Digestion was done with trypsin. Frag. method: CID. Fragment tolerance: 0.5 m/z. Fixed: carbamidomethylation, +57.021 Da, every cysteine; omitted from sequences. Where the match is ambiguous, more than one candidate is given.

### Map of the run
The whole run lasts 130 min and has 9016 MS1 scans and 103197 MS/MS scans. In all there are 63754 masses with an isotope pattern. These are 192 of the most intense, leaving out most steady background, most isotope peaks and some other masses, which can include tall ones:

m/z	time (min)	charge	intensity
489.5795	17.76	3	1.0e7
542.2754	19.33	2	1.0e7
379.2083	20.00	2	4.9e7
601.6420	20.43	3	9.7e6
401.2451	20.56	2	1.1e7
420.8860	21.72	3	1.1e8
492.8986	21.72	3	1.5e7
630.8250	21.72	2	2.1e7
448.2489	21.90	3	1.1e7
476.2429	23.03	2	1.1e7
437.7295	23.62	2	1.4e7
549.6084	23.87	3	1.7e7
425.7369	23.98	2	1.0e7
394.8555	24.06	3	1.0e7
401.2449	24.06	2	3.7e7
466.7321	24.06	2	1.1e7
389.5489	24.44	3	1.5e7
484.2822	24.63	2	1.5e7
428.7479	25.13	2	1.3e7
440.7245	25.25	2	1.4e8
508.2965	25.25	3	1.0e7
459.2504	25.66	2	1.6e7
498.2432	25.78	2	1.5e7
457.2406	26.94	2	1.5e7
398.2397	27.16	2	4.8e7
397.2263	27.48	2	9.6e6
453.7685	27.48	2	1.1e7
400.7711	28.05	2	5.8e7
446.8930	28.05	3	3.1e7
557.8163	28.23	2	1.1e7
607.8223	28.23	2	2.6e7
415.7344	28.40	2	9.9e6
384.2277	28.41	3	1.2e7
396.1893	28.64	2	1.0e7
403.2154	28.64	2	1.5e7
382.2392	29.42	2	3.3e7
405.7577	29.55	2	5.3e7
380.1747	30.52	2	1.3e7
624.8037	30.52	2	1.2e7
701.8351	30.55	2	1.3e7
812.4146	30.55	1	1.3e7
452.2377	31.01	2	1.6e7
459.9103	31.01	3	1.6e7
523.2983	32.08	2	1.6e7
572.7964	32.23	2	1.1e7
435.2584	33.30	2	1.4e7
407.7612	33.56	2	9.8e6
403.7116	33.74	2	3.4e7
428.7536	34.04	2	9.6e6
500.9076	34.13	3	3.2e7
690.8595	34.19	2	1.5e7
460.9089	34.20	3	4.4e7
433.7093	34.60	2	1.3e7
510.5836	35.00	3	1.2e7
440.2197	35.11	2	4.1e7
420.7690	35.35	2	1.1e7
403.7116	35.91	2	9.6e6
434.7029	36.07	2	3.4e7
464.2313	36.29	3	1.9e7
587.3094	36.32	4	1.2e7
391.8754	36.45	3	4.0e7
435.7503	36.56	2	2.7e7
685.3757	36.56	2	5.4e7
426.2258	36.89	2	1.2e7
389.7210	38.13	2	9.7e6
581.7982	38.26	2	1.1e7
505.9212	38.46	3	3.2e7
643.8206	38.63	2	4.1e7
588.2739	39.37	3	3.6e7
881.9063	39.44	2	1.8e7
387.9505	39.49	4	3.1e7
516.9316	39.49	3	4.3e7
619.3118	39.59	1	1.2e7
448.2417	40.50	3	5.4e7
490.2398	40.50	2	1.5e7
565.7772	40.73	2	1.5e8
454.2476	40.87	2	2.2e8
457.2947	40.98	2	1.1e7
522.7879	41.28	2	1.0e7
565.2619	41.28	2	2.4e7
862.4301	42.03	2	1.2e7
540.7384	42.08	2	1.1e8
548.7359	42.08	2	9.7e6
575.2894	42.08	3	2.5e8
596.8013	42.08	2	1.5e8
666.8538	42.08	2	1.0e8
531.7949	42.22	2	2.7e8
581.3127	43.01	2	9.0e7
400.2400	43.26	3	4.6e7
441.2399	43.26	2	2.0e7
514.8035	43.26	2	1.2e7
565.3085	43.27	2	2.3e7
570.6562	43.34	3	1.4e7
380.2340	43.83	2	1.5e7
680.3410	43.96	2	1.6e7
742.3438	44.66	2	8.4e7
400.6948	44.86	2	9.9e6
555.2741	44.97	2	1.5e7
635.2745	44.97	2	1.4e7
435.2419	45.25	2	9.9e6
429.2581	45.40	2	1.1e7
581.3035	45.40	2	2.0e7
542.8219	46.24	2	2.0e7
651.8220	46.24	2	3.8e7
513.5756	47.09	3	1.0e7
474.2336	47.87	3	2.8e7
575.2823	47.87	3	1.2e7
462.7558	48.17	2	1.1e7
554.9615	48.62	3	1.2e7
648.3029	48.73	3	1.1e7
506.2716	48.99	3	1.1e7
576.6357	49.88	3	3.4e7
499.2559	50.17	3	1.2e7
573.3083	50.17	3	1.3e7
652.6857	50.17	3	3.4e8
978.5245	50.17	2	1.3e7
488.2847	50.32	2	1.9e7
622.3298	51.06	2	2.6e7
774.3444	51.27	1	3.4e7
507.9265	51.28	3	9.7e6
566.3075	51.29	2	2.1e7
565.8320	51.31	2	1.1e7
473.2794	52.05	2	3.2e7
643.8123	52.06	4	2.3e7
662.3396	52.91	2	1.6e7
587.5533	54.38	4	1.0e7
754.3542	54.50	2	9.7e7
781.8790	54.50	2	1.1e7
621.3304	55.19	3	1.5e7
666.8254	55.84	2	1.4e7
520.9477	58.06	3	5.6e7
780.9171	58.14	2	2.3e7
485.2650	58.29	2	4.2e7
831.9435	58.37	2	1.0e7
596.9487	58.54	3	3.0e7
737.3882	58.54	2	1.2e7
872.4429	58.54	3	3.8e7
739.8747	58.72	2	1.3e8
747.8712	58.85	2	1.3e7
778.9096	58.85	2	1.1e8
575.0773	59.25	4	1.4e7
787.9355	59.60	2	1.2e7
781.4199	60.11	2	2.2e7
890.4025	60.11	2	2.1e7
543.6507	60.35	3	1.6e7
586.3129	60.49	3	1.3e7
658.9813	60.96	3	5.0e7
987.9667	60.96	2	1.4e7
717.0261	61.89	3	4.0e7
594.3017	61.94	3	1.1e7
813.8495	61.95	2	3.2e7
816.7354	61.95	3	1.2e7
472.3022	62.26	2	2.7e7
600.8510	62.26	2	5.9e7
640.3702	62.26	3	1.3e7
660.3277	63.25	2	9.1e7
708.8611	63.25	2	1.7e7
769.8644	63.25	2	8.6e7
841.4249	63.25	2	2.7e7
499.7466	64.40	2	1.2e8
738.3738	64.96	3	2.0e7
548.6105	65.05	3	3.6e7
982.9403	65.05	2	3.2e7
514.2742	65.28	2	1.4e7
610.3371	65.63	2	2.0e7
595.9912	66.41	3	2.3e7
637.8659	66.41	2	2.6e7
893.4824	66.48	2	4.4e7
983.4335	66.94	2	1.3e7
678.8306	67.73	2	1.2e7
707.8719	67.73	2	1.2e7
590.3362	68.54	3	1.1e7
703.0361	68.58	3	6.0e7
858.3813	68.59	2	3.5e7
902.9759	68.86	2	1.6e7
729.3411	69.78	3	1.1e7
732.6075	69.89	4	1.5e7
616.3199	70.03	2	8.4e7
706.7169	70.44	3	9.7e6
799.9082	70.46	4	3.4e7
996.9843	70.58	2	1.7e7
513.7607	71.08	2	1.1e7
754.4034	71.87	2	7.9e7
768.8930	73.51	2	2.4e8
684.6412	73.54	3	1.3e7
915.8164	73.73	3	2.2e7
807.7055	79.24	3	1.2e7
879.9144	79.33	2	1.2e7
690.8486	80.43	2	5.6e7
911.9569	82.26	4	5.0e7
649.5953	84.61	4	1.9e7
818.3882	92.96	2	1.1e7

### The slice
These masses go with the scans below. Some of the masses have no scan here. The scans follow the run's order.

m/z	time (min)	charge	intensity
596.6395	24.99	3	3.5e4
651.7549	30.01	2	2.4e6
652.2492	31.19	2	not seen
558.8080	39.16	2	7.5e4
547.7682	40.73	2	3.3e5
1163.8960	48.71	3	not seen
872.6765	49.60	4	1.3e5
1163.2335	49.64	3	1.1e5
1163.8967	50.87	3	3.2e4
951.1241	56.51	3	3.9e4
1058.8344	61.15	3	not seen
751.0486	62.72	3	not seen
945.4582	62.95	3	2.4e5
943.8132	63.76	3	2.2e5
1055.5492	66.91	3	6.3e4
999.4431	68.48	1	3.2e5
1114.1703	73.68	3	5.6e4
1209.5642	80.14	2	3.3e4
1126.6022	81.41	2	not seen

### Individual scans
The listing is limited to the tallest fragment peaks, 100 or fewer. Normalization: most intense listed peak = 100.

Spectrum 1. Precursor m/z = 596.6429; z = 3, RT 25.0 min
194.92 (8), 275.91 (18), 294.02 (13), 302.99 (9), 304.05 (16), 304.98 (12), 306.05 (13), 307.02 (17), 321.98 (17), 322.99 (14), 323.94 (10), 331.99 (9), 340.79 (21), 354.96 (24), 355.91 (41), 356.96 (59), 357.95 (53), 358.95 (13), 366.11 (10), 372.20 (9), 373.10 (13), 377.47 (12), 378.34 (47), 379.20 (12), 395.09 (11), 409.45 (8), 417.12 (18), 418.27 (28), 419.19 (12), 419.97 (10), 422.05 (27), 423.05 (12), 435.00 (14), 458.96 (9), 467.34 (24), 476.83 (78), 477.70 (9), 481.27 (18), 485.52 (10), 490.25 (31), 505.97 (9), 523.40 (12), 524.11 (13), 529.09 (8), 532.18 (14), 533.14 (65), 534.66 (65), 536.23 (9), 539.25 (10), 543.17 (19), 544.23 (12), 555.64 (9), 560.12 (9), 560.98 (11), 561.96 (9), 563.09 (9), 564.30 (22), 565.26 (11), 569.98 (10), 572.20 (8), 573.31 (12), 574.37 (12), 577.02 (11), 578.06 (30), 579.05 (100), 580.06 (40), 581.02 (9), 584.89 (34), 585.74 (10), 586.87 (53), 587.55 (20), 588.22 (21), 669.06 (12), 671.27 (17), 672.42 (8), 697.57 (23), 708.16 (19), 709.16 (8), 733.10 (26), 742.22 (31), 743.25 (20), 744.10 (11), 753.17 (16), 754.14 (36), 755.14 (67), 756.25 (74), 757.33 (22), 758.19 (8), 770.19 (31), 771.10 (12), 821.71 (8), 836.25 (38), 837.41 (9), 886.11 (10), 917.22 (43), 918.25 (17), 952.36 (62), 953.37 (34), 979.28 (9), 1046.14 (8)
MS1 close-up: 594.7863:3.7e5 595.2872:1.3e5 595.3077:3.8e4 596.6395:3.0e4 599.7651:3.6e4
Assignments: 307.02 [b3-NH3], 395.09 [b4], 467.34 [b9^2+], 476.83 [y9^2+], 529.09 [y15-NH3^3+], 534.66 [y15^3+], 543.17 [y5], 671.27 [y6], 672.42 [y6 iso1], 697.57 [y13^2+], 708.16 [b7], 709.16 [b7 iso1], 733.10 [y14^2+], 742.22 [y7], 836.25 [b8], 837.41 [b8 iso1], 952.36 [y9], 953.37 [y9 iso1]
Peptide candidates: {"GQ[Deamidated]HAAEIQPLAQSHATK": 0.75, "GQHAAEIQPLAQSHATK at M+1": 0.05, "other": 0.20}

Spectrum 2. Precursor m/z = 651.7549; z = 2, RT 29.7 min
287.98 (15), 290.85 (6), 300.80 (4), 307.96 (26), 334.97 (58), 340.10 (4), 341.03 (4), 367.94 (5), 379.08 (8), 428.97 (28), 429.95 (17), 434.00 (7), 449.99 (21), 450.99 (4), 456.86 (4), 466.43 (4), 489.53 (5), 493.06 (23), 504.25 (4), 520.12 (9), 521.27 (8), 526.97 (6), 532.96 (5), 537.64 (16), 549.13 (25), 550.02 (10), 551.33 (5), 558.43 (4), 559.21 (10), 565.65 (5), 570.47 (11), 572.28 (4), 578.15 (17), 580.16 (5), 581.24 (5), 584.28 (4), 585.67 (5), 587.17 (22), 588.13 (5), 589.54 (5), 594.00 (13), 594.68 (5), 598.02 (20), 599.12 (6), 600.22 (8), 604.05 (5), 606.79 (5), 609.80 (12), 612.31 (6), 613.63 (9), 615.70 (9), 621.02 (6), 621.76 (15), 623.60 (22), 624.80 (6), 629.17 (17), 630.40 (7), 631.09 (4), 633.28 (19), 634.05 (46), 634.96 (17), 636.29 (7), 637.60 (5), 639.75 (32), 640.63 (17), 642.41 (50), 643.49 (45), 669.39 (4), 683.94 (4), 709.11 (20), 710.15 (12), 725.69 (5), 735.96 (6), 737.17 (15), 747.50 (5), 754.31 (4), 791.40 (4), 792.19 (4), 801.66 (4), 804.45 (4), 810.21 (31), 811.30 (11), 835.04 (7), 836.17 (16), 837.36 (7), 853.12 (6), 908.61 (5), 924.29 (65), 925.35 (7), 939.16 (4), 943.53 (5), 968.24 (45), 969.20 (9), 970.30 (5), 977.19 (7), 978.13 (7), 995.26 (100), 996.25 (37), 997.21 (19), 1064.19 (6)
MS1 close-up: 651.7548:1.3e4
Assignments: 307.96 [b2], 334.97 [y2], 379.08 [b3], 449.99 [y3], 450.99 [y3 iso1], 493.06 [b4], 549.13 [y4], 550.02 [y4 iso1], 578.15 [y9^2+], 594.00 [b5], 642.41 [precursor-H2O^2+], 709.11 [y5], 737.17 [b6-NH3], 792.19 [y6-H2O], 810.21 [y6], 811.30 [y6 iso1], 836.17 [b7-NH3], 837.36 [b7-NH3 iso1], 853.12 [b7], 924.29 [y7], 925.35 [y7 iso1], 968.24 [b8], 969.20 [b8 iso1], 995.26 [y8], 996.25 [y8 iso1]
Peptide candidates: {"FCANTCVDCR": 0.99}

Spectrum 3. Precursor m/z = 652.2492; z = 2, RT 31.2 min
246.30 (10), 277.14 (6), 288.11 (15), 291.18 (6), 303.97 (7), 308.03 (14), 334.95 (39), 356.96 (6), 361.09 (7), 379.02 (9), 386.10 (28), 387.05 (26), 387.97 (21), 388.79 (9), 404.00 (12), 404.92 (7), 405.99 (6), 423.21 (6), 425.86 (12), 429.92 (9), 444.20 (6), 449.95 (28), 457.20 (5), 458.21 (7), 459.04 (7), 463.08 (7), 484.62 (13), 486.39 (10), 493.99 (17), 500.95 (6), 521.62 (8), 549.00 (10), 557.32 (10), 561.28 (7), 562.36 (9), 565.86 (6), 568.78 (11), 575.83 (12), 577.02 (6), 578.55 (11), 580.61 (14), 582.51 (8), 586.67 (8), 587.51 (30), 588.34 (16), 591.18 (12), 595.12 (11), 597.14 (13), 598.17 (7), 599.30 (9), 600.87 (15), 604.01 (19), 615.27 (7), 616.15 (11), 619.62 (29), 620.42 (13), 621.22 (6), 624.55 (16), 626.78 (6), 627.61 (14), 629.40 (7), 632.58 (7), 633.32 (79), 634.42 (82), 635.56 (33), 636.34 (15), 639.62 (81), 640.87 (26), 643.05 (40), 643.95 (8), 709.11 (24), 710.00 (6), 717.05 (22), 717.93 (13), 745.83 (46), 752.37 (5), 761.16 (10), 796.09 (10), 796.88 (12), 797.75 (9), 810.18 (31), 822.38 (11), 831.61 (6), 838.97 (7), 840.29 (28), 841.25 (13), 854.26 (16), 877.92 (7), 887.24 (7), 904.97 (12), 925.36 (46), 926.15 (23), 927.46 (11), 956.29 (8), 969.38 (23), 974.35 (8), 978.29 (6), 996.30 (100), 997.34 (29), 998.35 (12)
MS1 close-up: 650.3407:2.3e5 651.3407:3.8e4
Relative to scan 2, this peptide measures about 0.99 Da heavier. Shared peaks include that scan's b2, b3, y2, y3, y4, y5 and y6.
Assignments: 308.03 [b2], 334.95 [y2], 361.09 [b3-H2O], 379.02 [b3], 449.95 [y3], 463.08 [y7^2+], 493.99 [b4], 549.00 [y4], 595.12 [b5], 643.05 [precursor-H2O^2+], 709.11 [y5], 710.00 [y5 iso1], 810.18 [y6], 854.26 [b7], 925.36 [y7], 969.38 [b8], 978.29 [y8-H2O], 996.30 [y8], 997.34 [y8 iso1]
Peptide candidates: {"FCAN[Deamidated]TCVDCR": 0.99}

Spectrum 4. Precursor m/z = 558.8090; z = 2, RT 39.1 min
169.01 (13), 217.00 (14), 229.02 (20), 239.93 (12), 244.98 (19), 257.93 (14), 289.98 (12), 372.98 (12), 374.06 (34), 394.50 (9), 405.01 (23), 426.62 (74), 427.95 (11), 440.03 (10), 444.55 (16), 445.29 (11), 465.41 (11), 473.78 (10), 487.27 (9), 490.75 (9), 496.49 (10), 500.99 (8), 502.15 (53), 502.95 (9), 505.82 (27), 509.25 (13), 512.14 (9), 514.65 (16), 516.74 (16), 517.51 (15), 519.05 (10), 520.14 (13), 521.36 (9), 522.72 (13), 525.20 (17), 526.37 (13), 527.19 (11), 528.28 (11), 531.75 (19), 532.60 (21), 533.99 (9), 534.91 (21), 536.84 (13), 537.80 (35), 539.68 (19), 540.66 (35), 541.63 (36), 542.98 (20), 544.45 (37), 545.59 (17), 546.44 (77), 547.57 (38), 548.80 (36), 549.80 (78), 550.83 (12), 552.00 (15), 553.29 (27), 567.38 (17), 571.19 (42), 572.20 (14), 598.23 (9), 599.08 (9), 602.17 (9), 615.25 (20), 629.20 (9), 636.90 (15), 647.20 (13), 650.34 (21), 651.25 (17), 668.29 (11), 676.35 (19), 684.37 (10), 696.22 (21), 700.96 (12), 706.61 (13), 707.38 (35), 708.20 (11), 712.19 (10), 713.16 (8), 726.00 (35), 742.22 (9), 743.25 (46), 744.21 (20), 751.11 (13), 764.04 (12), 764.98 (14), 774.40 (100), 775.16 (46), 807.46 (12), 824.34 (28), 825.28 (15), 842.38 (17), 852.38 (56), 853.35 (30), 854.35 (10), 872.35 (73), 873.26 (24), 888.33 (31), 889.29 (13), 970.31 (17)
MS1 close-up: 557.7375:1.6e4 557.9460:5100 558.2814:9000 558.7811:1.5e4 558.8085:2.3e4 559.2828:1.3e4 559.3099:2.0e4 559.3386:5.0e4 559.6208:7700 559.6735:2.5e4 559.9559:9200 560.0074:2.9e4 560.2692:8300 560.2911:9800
Assignments: 217.00 [a2], 244.98 [b2], 374.06 [b3 or y3], 502.15 [y4 or b4], 549.80 [precursor-H2O^2+], 598.23 [y5-NH3 or b5-NH3], 615.25 [y5], 743.25 [y6 or b6], 824.34 [b7-H2O], 842.38 [b7], 872.35 [y7], 873.26 [y7 iso1], 970.31 [b8]
Peptide candidates: {"LMEQLQVQK": 0.99}

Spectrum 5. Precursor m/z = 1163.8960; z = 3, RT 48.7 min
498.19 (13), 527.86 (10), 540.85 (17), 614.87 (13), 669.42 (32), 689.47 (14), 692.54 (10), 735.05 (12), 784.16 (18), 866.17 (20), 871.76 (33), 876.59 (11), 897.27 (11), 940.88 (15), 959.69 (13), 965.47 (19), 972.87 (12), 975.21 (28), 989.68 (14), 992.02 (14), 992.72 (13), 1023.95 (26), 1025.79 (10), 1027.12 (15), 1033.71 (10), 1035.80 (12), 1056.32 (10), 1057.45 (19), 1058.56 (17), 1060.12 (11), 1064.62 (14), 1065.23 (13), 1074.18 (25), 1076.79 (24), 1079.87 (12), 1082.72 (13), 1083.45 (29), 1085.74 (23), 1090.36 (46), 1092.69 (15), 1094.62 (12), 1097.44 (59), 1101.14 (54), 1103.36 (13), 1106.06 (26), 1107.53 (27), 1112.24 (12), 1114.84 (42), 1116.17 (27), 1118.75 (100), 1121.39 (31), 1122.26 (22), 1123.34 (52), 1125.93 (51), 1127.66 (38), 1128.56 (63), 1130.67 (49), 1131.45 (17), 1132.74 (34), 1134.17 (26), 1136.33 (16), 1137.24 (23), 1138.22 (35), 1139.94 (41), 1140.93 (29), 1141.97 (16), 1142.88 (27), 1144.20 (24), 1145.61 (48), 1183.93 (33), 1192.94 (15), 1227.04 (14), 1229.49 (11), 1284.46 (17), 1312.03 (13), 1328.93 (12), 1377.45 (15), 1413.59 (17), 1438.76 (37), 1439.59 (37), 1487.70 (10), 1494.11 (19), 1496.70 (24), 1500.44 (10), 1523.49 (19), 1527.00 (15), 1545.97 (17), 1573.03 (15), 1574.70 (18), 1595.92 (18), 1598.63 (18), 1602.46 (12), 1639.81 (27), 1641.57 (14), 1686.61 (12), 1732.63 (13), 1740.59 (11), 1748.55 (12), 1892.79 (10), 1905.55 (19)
Assignments: 498.19 [b5], 527.86 [y10^2+], 614.87 [y12^2+], 669.42 [y6], 992.02 [y19^2+], 1125.93 [y32^3+], 1128.56 [y22^2+], 1192.94 [y23^2+], 1438.76 [y27^2+], 1496.70 [y28^2+], 1545.97 [y29^2+], 1573.03 [b30^2+], 1639.81 [y31^2+]
Peptide candidates: {"IPSTVDSNYQQSSVNQPVNAMSSQAAN[Deamidated]ARPTPK at M+1": 0.60, "IPSTVDSNYQQSSVNQPVNAMSSQ[Deamidated]AANARPTPK at M+1": 0.05, "other": 0.35}

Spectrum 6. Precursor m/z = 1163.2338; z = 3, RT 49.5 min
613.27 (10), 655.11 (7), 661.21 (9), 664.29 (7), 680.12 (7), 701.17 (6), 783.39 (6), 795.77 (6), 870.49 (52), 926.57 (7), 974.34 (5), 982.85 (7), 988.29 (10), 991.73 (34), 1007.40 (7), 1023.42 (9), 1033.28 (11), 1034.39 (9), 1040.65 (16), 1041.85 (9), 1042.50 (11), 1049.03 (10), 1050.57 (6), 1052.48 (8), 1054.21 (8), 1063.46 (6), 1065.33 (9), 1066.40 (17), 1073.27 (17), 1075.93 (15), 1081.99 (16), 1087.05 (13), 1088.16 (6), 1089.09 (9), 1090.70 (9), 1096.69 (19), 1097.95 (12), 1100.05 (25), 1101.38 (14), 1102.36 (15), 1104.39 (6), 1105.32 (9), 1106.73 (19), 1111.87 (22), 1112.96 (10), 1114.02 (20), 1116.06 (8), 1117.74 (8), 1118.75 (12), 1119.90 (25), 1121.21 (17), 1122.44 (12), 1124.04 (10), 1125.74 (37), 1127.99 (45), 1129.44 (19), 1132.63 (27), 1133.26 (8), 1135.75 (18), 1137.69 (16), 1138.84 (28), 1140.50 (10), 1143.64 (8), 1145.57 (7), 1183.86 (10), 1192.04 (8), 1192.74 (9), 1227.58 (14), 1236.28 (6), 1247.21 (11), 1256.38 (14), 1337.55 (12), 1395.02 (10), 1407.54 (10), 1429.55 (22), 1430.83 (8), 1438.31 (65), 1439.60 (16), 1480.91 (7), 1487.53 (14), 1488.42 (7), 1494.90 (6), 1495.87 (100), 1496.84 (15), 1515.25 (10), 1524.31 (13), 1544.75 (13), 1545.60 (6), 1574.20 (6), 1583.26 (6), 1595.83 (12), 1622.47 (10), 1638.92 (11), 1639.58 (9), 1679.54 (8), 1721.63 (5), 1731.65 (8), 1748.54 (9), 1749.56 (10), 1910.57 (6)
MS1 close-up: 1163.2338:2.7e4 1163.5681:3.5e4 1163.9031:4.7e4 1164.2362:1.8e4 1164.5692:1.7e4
Assignments: 613.27 [b6], 680.12 [y13^2+], 783.39 [y7], 870.49 [y17^2+], 991.73 [y19^2+], 1105.32 [b10], 1125.74 [y32^3+], 1127.99 [y22^2+], 1140.50 [y11], 1192.04 [y23^2+], 1227.58 [y12], 1256.38 [y24^2+], 1337.55 [y25^2+], 1395.02 [y26^2+], 1407.54 [b13], 1438.31 [y27^2+], 1495.87 [y28^2+], 1595.83 [y30^2+], 1639.58 [y31^2+]
Peptide candidates: {"IPSTVDSNYQQSSVNQPVNAMSSQAANARPTPK": 0.99}

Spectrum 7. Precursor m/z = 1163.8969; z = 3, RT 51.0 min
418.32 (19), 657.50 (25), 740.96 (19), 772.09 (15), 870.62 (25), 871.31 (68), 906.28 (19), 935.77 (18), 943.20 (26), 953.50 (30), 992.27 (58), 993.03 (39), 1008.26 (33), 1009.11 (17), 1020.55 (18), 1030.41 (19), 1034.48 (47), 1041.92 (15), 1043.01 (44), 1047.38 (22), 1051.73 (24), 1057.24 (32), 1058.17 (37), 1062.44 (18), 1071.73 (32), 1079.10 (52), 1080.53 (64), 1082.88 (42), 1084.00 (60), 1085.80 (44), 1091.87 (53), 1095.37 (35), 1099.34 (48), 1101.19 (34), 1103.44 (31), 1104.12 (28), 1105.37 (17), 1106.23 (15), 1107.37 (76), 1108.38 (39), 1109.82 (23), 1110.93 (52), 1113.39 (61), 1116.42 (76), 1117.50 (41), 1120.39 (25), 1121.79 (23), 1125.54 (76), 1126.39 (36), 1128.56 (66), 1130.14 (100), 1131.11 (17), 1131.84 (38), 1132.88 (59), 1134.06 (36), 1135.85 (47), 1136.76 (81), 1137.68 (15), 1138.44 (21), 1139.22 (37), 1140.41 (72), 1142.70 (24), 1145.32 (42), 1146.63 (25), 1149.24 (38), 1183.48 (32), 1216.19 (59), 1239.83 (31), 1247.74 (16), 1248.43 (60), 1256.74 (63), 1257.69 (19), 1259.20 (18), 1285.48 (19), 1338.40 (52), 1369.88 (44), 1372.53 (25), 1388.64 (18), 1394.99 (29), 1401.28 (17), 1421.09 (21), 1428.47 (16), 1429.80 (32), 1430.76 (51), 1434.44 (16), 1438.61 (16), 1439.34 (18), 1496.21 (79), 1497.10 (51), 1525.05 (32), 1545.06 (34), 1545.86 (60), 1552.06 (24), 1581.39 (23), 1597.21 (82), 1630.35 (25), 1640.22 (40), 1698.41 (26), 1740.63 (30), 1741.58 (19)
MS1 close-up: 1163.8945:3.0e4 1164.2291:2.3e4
Assignments: 871.31 [y17^2+], 992.27 [y19^2+], 1030.41 [b19^2+], 1041.92 [y20^2+], 1057.24 [b20-H2O^2+], 1105.37 [b10], 1106.23 [b10 iso1], 1128.56 [y22^2+], 1131.84 [b21^2+], 1140.41 [y11], 1247.74 [y24-H2O^2+], 1256.74 [y24^2+], 1338.40 [y25^2+], 1394.99 [y26^2+], 1429.80 [y14], 1438.61 [y27^2+], 1496.21 [y28^2+], 1545.86 [y29^2+], 1640.22 [y31^2+]
Peptide candidates: {"IPSTVDSNYQQSSVNQPVN[Deamidated]AMSSQAANARPTPK at M+1": 0.70, "IPSTVDSNYQQSSVNQ[Deamidated]PVNAMSSQAANARPTPK at M+1": 0.15}

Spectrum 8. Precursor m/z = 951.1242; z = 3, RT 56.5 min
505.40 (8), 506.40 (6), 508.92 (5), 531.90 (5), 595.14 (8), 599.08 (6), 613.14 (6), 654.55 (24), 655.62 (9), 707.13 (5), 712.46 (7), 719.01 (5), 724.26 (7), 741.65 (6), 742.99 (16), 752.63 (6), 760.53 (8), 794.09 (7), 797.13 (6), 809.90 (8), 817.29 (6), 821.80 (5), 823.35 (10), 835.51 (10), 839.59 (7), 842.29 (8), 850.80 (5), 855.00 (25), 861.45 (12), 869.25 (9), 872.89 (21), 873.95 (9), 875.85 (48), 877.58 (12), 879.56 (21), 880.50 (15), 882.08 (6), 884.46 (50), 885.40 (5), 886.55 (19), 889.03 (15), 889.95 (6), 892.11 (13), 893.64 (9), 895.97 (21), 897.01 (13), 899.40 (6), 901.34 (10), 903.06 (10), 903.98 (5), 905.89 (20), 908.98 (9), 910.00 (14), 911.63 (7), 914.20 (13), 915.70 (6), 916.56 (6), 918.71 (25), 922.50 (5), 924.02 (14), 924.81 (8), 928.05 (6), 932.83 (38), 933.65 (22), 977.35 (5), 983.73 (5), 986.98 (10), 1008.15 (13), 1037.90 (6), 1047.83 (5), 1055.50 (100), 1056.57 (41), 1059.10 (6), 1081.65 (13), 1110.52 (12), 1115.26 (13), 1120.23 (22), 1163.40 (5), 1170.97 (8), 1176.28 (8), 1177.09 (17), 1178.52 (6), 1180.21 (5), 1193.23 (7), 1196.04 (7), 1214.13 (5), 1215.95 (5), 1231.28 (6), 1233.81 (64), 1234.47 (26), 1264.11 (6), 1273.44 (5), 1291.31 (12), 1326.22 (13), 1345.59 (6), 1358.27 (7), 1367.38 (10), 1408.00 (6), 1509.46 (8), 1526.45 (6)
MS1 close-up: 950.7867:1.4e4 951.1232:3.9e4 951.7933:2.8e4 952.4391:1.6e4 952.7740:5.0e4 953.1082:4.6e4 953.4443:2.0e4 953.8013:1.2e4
Assignments: 505.40 [y9^2+], 654.55 [y12^2+], 712.46 [y6], 719.01 [y13^2+], 884.46 [y24^3+], 1055.50 [y19^2+], 1233.81 [y22^2+]
Peptide candidates: {"EAALNNQPM[Oxidation]QVMAEPSNEPAPALFHK at M+1": 0.70, "EAALNNQ[Deamidated]PMQVM[Oxidation]AEPSNEPAPALFHK": 0.10, "EAALNNQ[Deamidated]PM[Oxidation]QVMAEPSNEPAPALFHK": 0.05}

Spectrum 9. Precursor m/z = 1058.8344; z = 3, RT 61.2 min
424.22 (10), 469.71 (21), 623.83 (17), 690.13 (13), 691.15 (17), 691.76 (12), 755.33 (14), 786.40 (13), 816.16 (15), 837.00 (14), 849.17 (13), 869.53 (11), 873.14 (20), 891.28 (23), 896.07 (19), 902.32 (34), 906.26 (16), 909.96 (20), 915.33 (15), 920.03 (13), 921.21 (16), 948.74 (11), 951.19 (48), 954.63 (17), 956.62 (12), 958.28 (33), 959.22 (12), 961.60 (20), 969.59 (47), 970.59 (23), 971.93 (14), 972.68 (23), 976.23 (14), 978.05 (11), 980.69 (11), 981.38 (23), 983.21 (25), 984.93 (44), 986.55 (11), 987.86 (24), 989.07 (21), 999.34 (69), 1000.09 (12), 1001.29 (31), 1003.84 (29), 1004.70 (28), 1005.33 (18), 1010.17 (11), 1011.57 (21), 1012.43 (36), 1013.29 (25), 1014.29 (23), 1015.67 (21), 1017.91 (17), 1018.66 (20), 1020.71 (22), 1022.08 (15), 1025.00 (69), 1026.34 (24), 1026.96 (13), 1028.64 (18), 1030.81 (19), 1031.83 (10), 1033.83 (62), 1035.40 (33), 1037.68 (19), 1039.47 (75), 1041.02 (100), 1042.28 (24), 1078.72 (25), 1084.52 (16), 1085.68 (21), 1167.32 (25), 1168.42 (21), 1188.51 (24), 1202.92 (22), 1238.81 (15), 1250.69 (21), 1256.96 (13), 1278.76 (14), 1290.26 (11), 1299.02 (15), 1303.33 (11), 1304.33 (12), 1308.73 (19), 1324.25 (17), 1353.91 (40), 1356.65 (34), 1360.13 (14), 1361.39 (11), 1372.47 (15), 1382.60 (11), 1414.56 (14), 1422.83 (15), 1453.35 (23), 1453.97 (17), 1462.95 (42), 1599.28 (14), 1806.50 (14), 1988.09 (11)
Assignments: 469.71 [y8^2+], 691.76 [y19^3+ or y12^2+], 951.19 [y17^2+], 1001.29 [y18^2+], 1035.40 [y9], 1084.52 [b10-H2O], 1303.33 [y24^2+], 1353.91 [y25^2+], 1382.60 [y12], 1462.95 [y27^2+]
Peptide candidates: {"SYAFTQAAYVATSDSTQSPYPSQ[Deamidated]HLEAPR": 0.35, "SYAFTQAAYVATSDSTQSPYPSQHLEAPR at M+1": 0.25, "other": 0.40}

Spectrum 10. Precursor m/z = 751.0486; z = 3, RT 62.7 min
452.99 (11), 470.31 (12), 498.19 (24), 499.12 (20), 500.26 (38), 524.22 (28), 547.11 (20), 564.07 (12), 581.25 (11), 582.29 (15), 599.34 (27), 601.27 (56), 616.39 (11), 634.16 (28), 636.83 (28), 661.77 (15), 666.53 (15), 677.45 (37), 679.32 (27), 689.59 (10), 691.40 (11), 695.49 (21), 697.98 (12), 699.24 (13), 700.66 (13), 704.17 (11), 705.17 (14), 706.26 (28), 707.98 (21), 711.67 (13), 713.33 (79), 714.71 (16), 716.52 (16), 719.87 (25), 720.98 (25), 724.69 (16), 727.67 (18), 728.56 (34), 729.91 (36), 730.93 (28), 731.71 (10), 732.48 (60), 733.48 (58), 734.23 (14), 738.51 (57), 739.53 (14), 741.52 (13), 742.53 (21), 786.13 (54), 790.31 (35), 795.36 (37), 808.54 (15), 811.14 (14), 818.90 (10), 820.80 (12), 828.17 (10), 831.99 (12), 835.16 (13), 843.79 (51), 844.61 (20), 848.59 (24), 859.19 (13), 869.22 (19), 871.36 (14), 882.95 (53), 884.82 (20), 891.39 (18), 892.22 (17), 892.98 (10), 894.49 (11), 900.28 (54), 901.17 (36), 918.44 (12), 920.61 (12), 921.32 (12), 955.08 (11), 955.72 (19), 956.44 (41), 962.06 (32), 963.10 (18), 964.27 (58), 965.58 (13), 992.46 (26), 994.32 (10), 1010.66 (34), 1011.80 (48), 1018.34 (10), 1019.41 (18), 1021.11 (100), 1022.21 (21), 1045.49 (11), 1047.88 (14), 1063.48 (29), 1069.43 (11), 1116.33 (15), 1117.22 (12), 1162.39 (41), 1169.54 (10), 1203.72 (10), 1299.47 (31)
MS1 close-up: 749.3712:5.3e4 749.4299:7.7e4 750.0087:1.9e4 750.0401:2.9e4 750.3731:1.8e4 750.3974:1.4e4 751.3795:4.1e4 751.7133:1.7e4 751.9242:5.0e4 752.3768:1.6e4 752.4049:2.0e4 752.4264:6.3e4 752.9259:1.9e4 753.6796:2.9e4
Assignments: 470.31 [b4], 564.07 [y4], 679.32 [y5], 729.91 [b13^2+], 843.79 [b15^2+], 955.72 [y16^2+], 992.46 [y8], 1011.80 [y17^2+]
Peptide candidates: {"VQIEKGINFTQLSIDNCDR at M+1": 0.95}

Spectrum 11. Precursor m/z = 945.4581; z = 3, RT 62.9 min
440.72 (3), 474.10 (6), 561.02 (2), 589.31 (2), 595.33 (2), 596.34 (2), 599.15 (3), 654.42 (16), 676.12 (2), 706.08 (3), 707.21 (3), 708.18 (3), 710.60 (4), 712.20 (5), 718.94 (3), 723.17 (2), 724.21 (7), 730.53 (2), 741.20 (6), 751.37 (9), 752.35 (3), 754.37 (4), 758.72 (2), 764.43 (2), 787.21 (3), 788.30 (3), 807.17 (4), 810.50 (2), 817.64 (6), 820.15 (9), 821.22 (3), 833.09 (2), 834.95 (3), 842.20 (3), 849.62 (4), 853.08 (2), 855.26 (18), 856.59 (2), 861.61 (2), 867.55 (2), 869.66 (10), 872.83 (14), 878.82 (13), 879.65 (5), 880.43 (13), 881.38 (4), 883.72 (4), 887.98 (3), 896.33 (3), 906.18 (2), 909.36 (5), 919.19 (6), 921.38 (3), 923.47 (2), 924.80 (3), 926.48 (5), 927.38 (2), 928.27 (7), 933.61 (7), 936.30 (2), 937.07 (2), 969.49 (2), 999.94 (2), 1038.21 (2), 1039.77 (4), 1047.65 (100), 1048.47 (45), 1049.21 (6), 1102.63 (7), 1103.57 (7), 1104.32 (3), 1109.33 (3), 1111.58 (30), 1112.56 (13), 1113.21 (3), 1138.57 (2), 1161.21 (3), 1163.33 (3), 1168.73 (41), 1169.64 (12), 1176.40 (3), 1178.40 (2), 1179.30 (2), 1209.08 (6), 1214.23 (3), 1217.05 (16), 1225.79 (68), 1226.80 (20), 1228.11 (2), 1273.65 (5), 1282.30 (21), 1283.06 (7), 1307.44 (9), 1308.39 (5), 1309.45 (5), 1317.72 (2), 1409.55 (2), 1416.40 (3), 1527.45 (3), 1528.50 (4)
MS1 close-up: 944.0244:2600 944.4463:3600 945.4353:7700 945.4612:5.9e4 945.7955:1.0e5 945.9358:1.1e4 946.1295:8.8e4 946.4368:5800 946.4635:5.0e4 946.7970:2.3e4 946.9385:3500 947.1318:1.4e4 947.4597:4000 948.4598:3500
Assignments: 654.42 [y12^2+], 718.94 [y13^2+], 820.15 [y15^2+], 855.26 [y23^3+], 869.66 [y16^2+], 872.83 [y24-H2O^3+], 878.82 [y24^3+], 880.43 [y8], 881.38 [y8 iso1], 933.61 [y17^2+], 969.49 [b9], 1047.65 [y19^2+], 1111.58 [y20^2+], 1168.73 [y21^2+], 1217.05 [y22-NH3^2+ or y22-H2O^2+], 1225.79 [y22^2+], 1282.30 [y23^2+], 1307.44 [y12], 1308.39 [y12 iso1], 1317.72 [y24^2+]
Peptide candidates: {"EAALNNQPMQVMAEPSNEPAPALFHK": 0.99}

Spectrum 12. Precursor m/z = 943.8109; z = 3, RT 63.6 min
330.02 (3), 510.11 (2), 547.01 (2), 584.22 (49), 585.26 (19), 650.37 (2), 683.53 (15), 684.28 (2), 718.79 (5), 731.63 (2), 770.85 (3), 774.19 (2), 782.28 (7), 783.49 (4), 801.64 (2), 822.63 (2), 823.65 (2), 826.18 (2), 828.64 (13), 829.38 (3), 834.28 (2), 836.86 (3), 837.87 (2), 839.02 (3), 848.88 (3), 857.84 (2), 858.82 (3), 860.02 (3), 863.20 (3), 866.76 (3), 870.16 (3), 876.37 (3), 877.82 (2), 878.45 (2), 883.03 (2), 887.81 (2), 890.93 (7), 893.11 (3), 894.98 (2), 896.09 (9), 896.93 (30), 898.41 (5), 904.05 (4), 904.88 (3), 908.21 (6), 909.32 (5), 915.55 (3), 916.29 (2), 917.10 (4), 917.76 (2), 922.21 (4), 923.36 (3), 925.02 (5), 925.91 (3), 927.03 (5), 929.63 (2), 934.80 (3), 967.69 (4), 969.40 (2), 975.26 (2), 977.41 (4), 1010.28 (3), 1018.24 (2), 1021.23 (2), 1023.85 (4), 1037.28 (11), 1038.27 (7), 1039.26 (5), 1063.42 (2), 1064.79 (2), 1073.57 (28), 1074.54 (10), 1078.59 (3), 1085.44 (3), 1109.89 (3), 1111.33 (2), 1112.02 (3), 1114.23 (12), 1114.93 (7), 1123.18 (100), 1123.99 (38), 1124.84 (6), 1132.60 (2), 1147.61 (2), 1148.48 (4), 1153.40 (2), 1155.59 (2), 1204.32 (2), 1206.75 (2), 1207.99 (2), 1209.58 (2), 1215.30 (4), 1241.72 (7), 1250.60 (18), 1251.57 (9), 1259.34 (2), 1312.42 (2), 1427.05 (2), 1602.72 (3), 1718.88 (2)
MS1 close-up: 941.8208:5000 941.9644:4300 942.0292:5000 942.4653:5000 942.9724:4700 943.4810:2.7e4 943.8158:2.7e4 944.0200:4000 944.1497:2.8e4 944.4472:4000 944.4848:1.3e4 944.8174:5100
Assignments: 584.22 [y6], 585.26 [y6 iso1], 683.53 [y7], 782.28 [y8], 896.93 [y17^2+], 1023.85 [b19^2+], 1037.28 [b10], 1038.27 [b10 iso1], 1073.57 [b20^2+], 1114.23 [b21-H2O^2+], 1123.18 [b21^2+], 1250.60 [b24^2+]
Peptide candidates: {"HGLSDPSEITPPIQAQDM[Oxidation]IVVPSAPGR at M+1": 0.65, "other": 0.35}

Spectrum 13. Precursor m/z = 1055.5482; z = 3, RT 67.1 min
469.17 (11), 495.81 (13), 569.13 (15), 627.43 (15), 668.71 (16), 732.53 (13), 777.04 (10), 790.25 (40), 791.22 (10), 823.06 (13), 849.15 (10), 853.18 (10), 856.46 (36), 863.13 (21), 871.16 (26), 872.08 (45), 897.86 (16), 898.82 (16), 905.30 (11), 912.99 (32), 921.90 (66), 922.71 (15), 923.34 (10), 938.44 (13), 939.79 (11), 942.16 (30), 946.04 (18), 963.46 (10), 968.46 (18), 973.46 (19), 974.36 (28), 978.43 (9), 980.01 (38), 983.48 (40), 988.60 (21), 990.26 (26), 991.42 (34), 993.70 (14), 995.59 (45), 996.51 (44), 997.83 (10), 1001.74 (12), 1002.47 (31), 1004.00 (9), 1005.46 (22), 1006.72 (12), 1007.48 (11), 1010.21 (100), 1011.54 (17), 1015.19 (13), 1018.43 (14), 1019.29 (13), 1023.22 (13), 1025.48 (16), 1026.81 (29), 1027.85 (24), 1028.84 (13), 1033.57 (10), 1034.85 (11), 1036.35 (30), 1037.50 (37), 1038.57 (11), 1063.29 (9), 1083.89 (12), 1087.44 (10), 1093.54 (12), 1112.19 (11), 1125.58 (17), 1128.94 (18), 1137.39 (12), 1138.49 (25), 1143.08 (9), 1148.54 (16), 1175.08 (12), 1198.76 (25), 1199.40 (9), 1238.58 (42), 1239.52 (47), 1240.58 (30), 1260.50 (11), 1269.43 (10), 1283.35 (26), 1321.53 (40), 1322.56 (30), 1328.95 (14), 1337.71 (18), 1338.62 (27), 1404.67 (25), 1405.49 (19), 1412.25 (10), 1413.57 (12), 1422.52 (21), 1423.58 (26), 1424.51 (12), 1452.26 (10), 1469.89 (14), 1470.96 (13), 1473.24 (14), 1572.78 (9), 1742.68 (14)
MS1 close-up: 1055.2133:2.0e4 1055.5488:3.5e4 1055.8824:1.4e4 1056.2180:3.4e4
Assignments: 469.17 [y4], 495.81 [y9^2+], 627.43 [y6], 790.25 [y7], 791.22 [y7 iso1], 823.06 [y15^2+], 921.90 [y17^2+], 942.16 [y26^3+], 963.46 [b18^2+], 980.01 [y27^3+], 990.26 [y9], 1087.44 [b20^2+], 1093.54 [b10], 1137.39 [y10], 1198.76 [y22^2+], 1238.58 [y11], 1321.53 [b12], 1322.56 [b12 iso1], 1337.71 [y12], 1422.52 [b13]
Peptide candidates: {"ILLDQGQTHSVETPYGSVTFTVYGTPKPK at M+1": 0.90}

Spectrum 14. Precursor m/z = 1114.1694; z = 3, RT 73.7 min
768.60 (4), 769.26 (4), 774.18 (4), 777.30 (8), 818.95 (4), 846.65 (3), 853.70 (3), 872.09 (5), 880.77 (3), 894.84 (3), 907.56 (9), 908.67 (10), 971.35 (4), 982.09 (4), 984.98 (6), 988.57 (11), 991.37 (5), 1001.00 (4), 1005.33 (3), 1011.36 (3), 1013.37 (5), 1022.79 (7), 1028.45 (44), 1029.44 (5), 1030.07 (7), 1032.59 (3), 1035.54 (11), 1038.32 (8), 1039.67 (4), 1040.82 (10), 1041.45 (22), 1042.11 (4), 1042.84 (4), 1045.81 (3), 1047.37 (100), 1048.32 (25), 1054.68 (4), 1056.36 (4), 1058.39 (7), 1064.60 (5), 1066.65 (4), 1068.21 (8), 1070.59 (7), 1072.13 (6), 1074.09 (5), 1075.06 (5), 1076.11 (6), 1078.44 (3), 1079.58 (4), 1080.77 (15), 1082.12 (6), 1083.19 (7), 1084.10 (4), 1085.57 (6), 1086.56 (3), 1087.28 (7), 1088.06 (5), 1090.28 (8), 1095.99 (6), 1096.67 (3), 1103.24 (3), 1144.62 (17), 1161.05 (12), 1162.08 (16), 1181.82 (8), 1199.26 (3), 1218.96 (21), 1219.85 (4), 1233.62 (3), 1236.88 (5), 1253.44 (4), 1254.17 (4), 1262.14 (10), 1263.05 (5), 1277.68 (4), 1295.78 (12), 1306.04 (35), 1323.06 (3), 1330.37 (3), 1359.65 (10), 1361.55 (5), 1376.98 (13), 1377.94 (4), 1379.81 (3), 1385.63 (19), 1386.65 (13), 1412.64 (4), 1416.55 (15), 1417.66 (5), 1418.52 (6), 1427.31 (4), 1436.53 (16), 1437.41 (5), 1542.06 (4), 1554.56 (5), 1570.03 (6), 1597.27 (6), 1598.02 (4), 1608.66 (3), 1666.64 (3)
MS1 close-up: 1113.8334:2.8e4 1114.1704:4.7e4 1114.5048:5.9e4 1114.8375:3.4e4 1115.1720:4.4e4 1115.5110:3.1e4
Assignments: 777.30 [y13^2+], 907.56 [y15^2+], 1028.45 [y27^3+], 1035.54 [y8], 1047.37 [y28^3+], 1161.05 [y20^2+], 1218.96 [y21^2+], 1262.14 [y22^2+], 1306.04 [y23^2+], 1359.65 [y11], 1385.63 [y24^2+], 1416.55 [y12], 1417.66 [y12 iso1], 1436.53 [y25^2+]
Peptide candidates: {"SLGPNTCSSN[Deamidated]GSSLYFIHGPNLYCYSSIDK at M+1": 0.90}

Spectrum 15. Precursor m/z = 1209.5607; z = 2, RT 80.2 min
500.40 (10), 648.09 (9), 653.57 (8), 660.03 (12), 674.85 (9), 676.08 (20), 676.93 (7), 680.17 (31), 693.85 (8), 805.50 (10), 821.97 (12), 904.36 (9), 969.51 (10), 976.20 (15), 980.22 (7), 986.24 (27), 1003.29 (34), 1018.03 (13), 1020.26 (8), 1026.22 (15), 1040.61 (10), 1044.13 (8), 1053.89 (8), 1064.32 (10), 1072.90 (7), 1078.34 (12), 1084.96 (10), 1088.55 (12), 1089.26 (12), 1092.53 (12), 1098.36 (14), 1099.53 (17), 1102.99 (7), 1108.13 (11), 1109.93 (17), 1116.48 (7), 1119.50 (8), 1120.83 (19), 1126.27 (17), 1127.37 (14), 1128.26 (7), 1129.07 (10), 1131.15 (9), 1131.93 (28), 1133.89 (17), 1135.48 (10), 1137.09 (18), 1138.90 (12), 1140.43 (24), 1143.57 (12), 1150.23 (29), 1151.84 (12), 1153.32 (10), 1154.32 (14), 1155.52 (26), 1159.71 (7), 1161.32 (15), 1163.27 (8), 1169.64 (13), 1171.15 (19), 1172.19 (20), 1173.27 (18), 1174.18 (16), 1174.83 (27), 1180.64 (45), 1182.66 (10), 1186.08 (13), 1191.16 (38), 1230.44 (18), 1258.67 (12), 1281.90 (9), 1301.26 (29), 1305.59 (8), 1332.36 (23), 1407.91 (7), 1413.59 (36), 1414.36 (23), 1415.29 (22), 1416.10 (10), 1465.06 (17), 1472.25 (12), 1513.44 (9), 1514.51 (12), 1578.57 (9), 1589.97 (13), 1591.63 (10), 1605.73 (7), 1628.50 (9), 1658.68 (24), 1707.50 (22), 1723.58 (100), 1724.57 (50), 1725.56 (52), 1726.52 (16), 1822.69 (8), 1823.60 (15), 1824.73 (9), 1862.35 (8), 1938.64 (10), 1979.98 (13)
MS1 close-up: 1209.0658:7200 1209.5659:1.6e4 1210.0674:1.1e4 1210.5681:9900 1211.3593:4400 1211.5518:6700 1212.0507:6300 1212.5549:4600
Assignments: 676.08 [b6-H2O], 676.93 [b6-H2O iso1], 821.97 [y7], 904.36 [b8], 969.51 [y17^2+ or y8], 986.24 [b9-NH3], 1003.29 [b9], 1098.36 [b10-H2O], 1116.48 [b10], 1230.44 [b11-NH3], 1301.26 [y11], 1513.44 [y13], 1578.57 [b14-NH3], 1723.58 [y15], 1724.57 [y15 iso1], 1822.69 [y16]
Peptide candidates: {"TYNTDVPLVLMNSFNTDEDTK at M+1": 0.50, "TYNTDVPLVLMN[Deamidated]SFNTDEDTK": 0.35, "other": 0.15}

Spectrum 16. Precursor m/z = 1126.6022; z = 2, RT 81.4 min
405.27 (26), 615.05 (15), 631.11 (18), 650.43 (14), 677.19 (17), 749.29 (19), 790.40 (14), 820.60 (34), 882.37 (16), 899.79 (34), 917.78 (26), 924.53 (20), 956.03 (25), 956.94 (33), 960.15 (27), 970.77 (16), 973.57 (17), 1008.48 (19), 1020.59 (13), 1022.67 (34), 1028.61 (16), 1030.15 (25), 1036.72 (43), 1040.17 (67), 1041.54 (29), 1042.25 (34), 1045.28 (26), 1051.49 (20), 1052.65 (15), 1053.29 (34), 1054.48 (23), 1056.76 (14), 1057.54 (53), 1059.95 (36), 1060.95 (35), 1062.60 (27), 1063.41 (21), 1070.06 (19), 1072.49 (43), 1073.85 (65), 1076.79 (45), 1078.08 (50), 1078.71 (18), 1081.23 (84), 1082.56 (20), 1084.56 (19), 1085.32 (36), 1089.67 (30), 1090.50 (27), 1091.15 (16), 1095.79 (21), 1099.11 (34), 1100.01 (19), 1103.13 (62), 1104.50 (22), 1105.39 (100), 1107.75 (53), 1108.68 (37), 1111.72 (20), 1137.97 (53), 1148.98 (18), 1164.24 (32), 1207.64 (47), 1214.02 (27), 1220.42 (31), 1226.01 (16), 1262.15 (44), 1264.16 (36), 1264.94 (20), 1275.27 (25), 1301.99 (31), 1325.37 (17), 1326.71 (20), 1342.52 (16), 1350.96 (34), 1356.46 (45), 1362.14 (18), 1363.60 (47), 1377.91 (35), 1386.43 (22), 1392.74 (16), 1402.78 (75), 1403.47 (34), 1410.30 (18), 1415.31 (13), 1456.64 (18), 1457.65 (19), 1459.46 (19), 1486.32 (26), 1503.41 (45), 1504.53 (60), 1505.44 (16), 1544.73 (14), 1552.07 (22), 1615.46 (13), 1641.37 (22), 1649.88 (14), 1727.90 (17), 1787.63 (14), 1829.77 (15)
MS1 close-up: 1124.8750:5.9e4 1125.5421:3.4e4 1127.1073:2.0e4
Assignments: -
Peptide candidates: unassigned

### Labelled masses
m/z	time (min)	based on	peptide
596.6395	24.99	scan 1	GQ[Deamidated]HAAEIQPLAQSHATK (uncertain)
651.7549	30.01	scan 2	FCANTCVDCR
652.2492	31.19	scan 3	FCAN[Deamidated]TCVDCR
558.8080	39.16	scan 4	LMEQLQVQK
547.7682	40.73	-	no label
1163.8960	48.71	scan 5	IPSTVDSNYQQSSVNQPVNAMSSQAAN[Deamidated]ARPTPK at M+1 (uncertain)
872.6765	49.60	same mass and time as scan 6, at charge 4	IPSTVDSNYQQSSVNQPVNAMSSQAANARPTPK
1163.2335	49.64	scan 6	IPSTVDSNYQQSSVNQPVNAMSSQAANARPTPK
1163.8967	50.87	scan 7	IPSTVDSNYQQSSVNQPVN[Deamidated]AMSSQAANARPTPK at M+1 (uncertain)
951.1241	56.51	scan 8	EAALNNQPM[Oxidation]QVMAEPSNEPAPALFHK at M+1 (modification uncertain)
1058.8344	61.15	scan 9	SYAFTQAAYVATSDSTQSPYPSQ[Deamidated]HLEAPR (only a guess)
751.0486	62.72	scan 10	VQIEKGINFTQLSIDNCDR at M+1
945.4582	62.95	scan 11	EAALNNQPMQVMAEPSNEPAPALFHK
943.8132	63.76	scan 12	HGLSDPSEITPPIQAQDM[Oxidation]IVVPSAPGR at M+1 (uncertain)
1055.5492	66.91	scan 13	ILLDQGQTHSVETPYGSVTFTVYGTPKPK at M+1
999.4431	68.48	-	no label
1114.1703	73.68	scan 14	SLGPNTCSSN[Deamidated]GSSLYFIHGPNLYCYSSIDK at M+1
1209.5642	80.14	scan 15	TYNTDVPLVLMNSFNTDEDTK at M+1 (uncertain)
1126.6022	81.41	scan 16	no label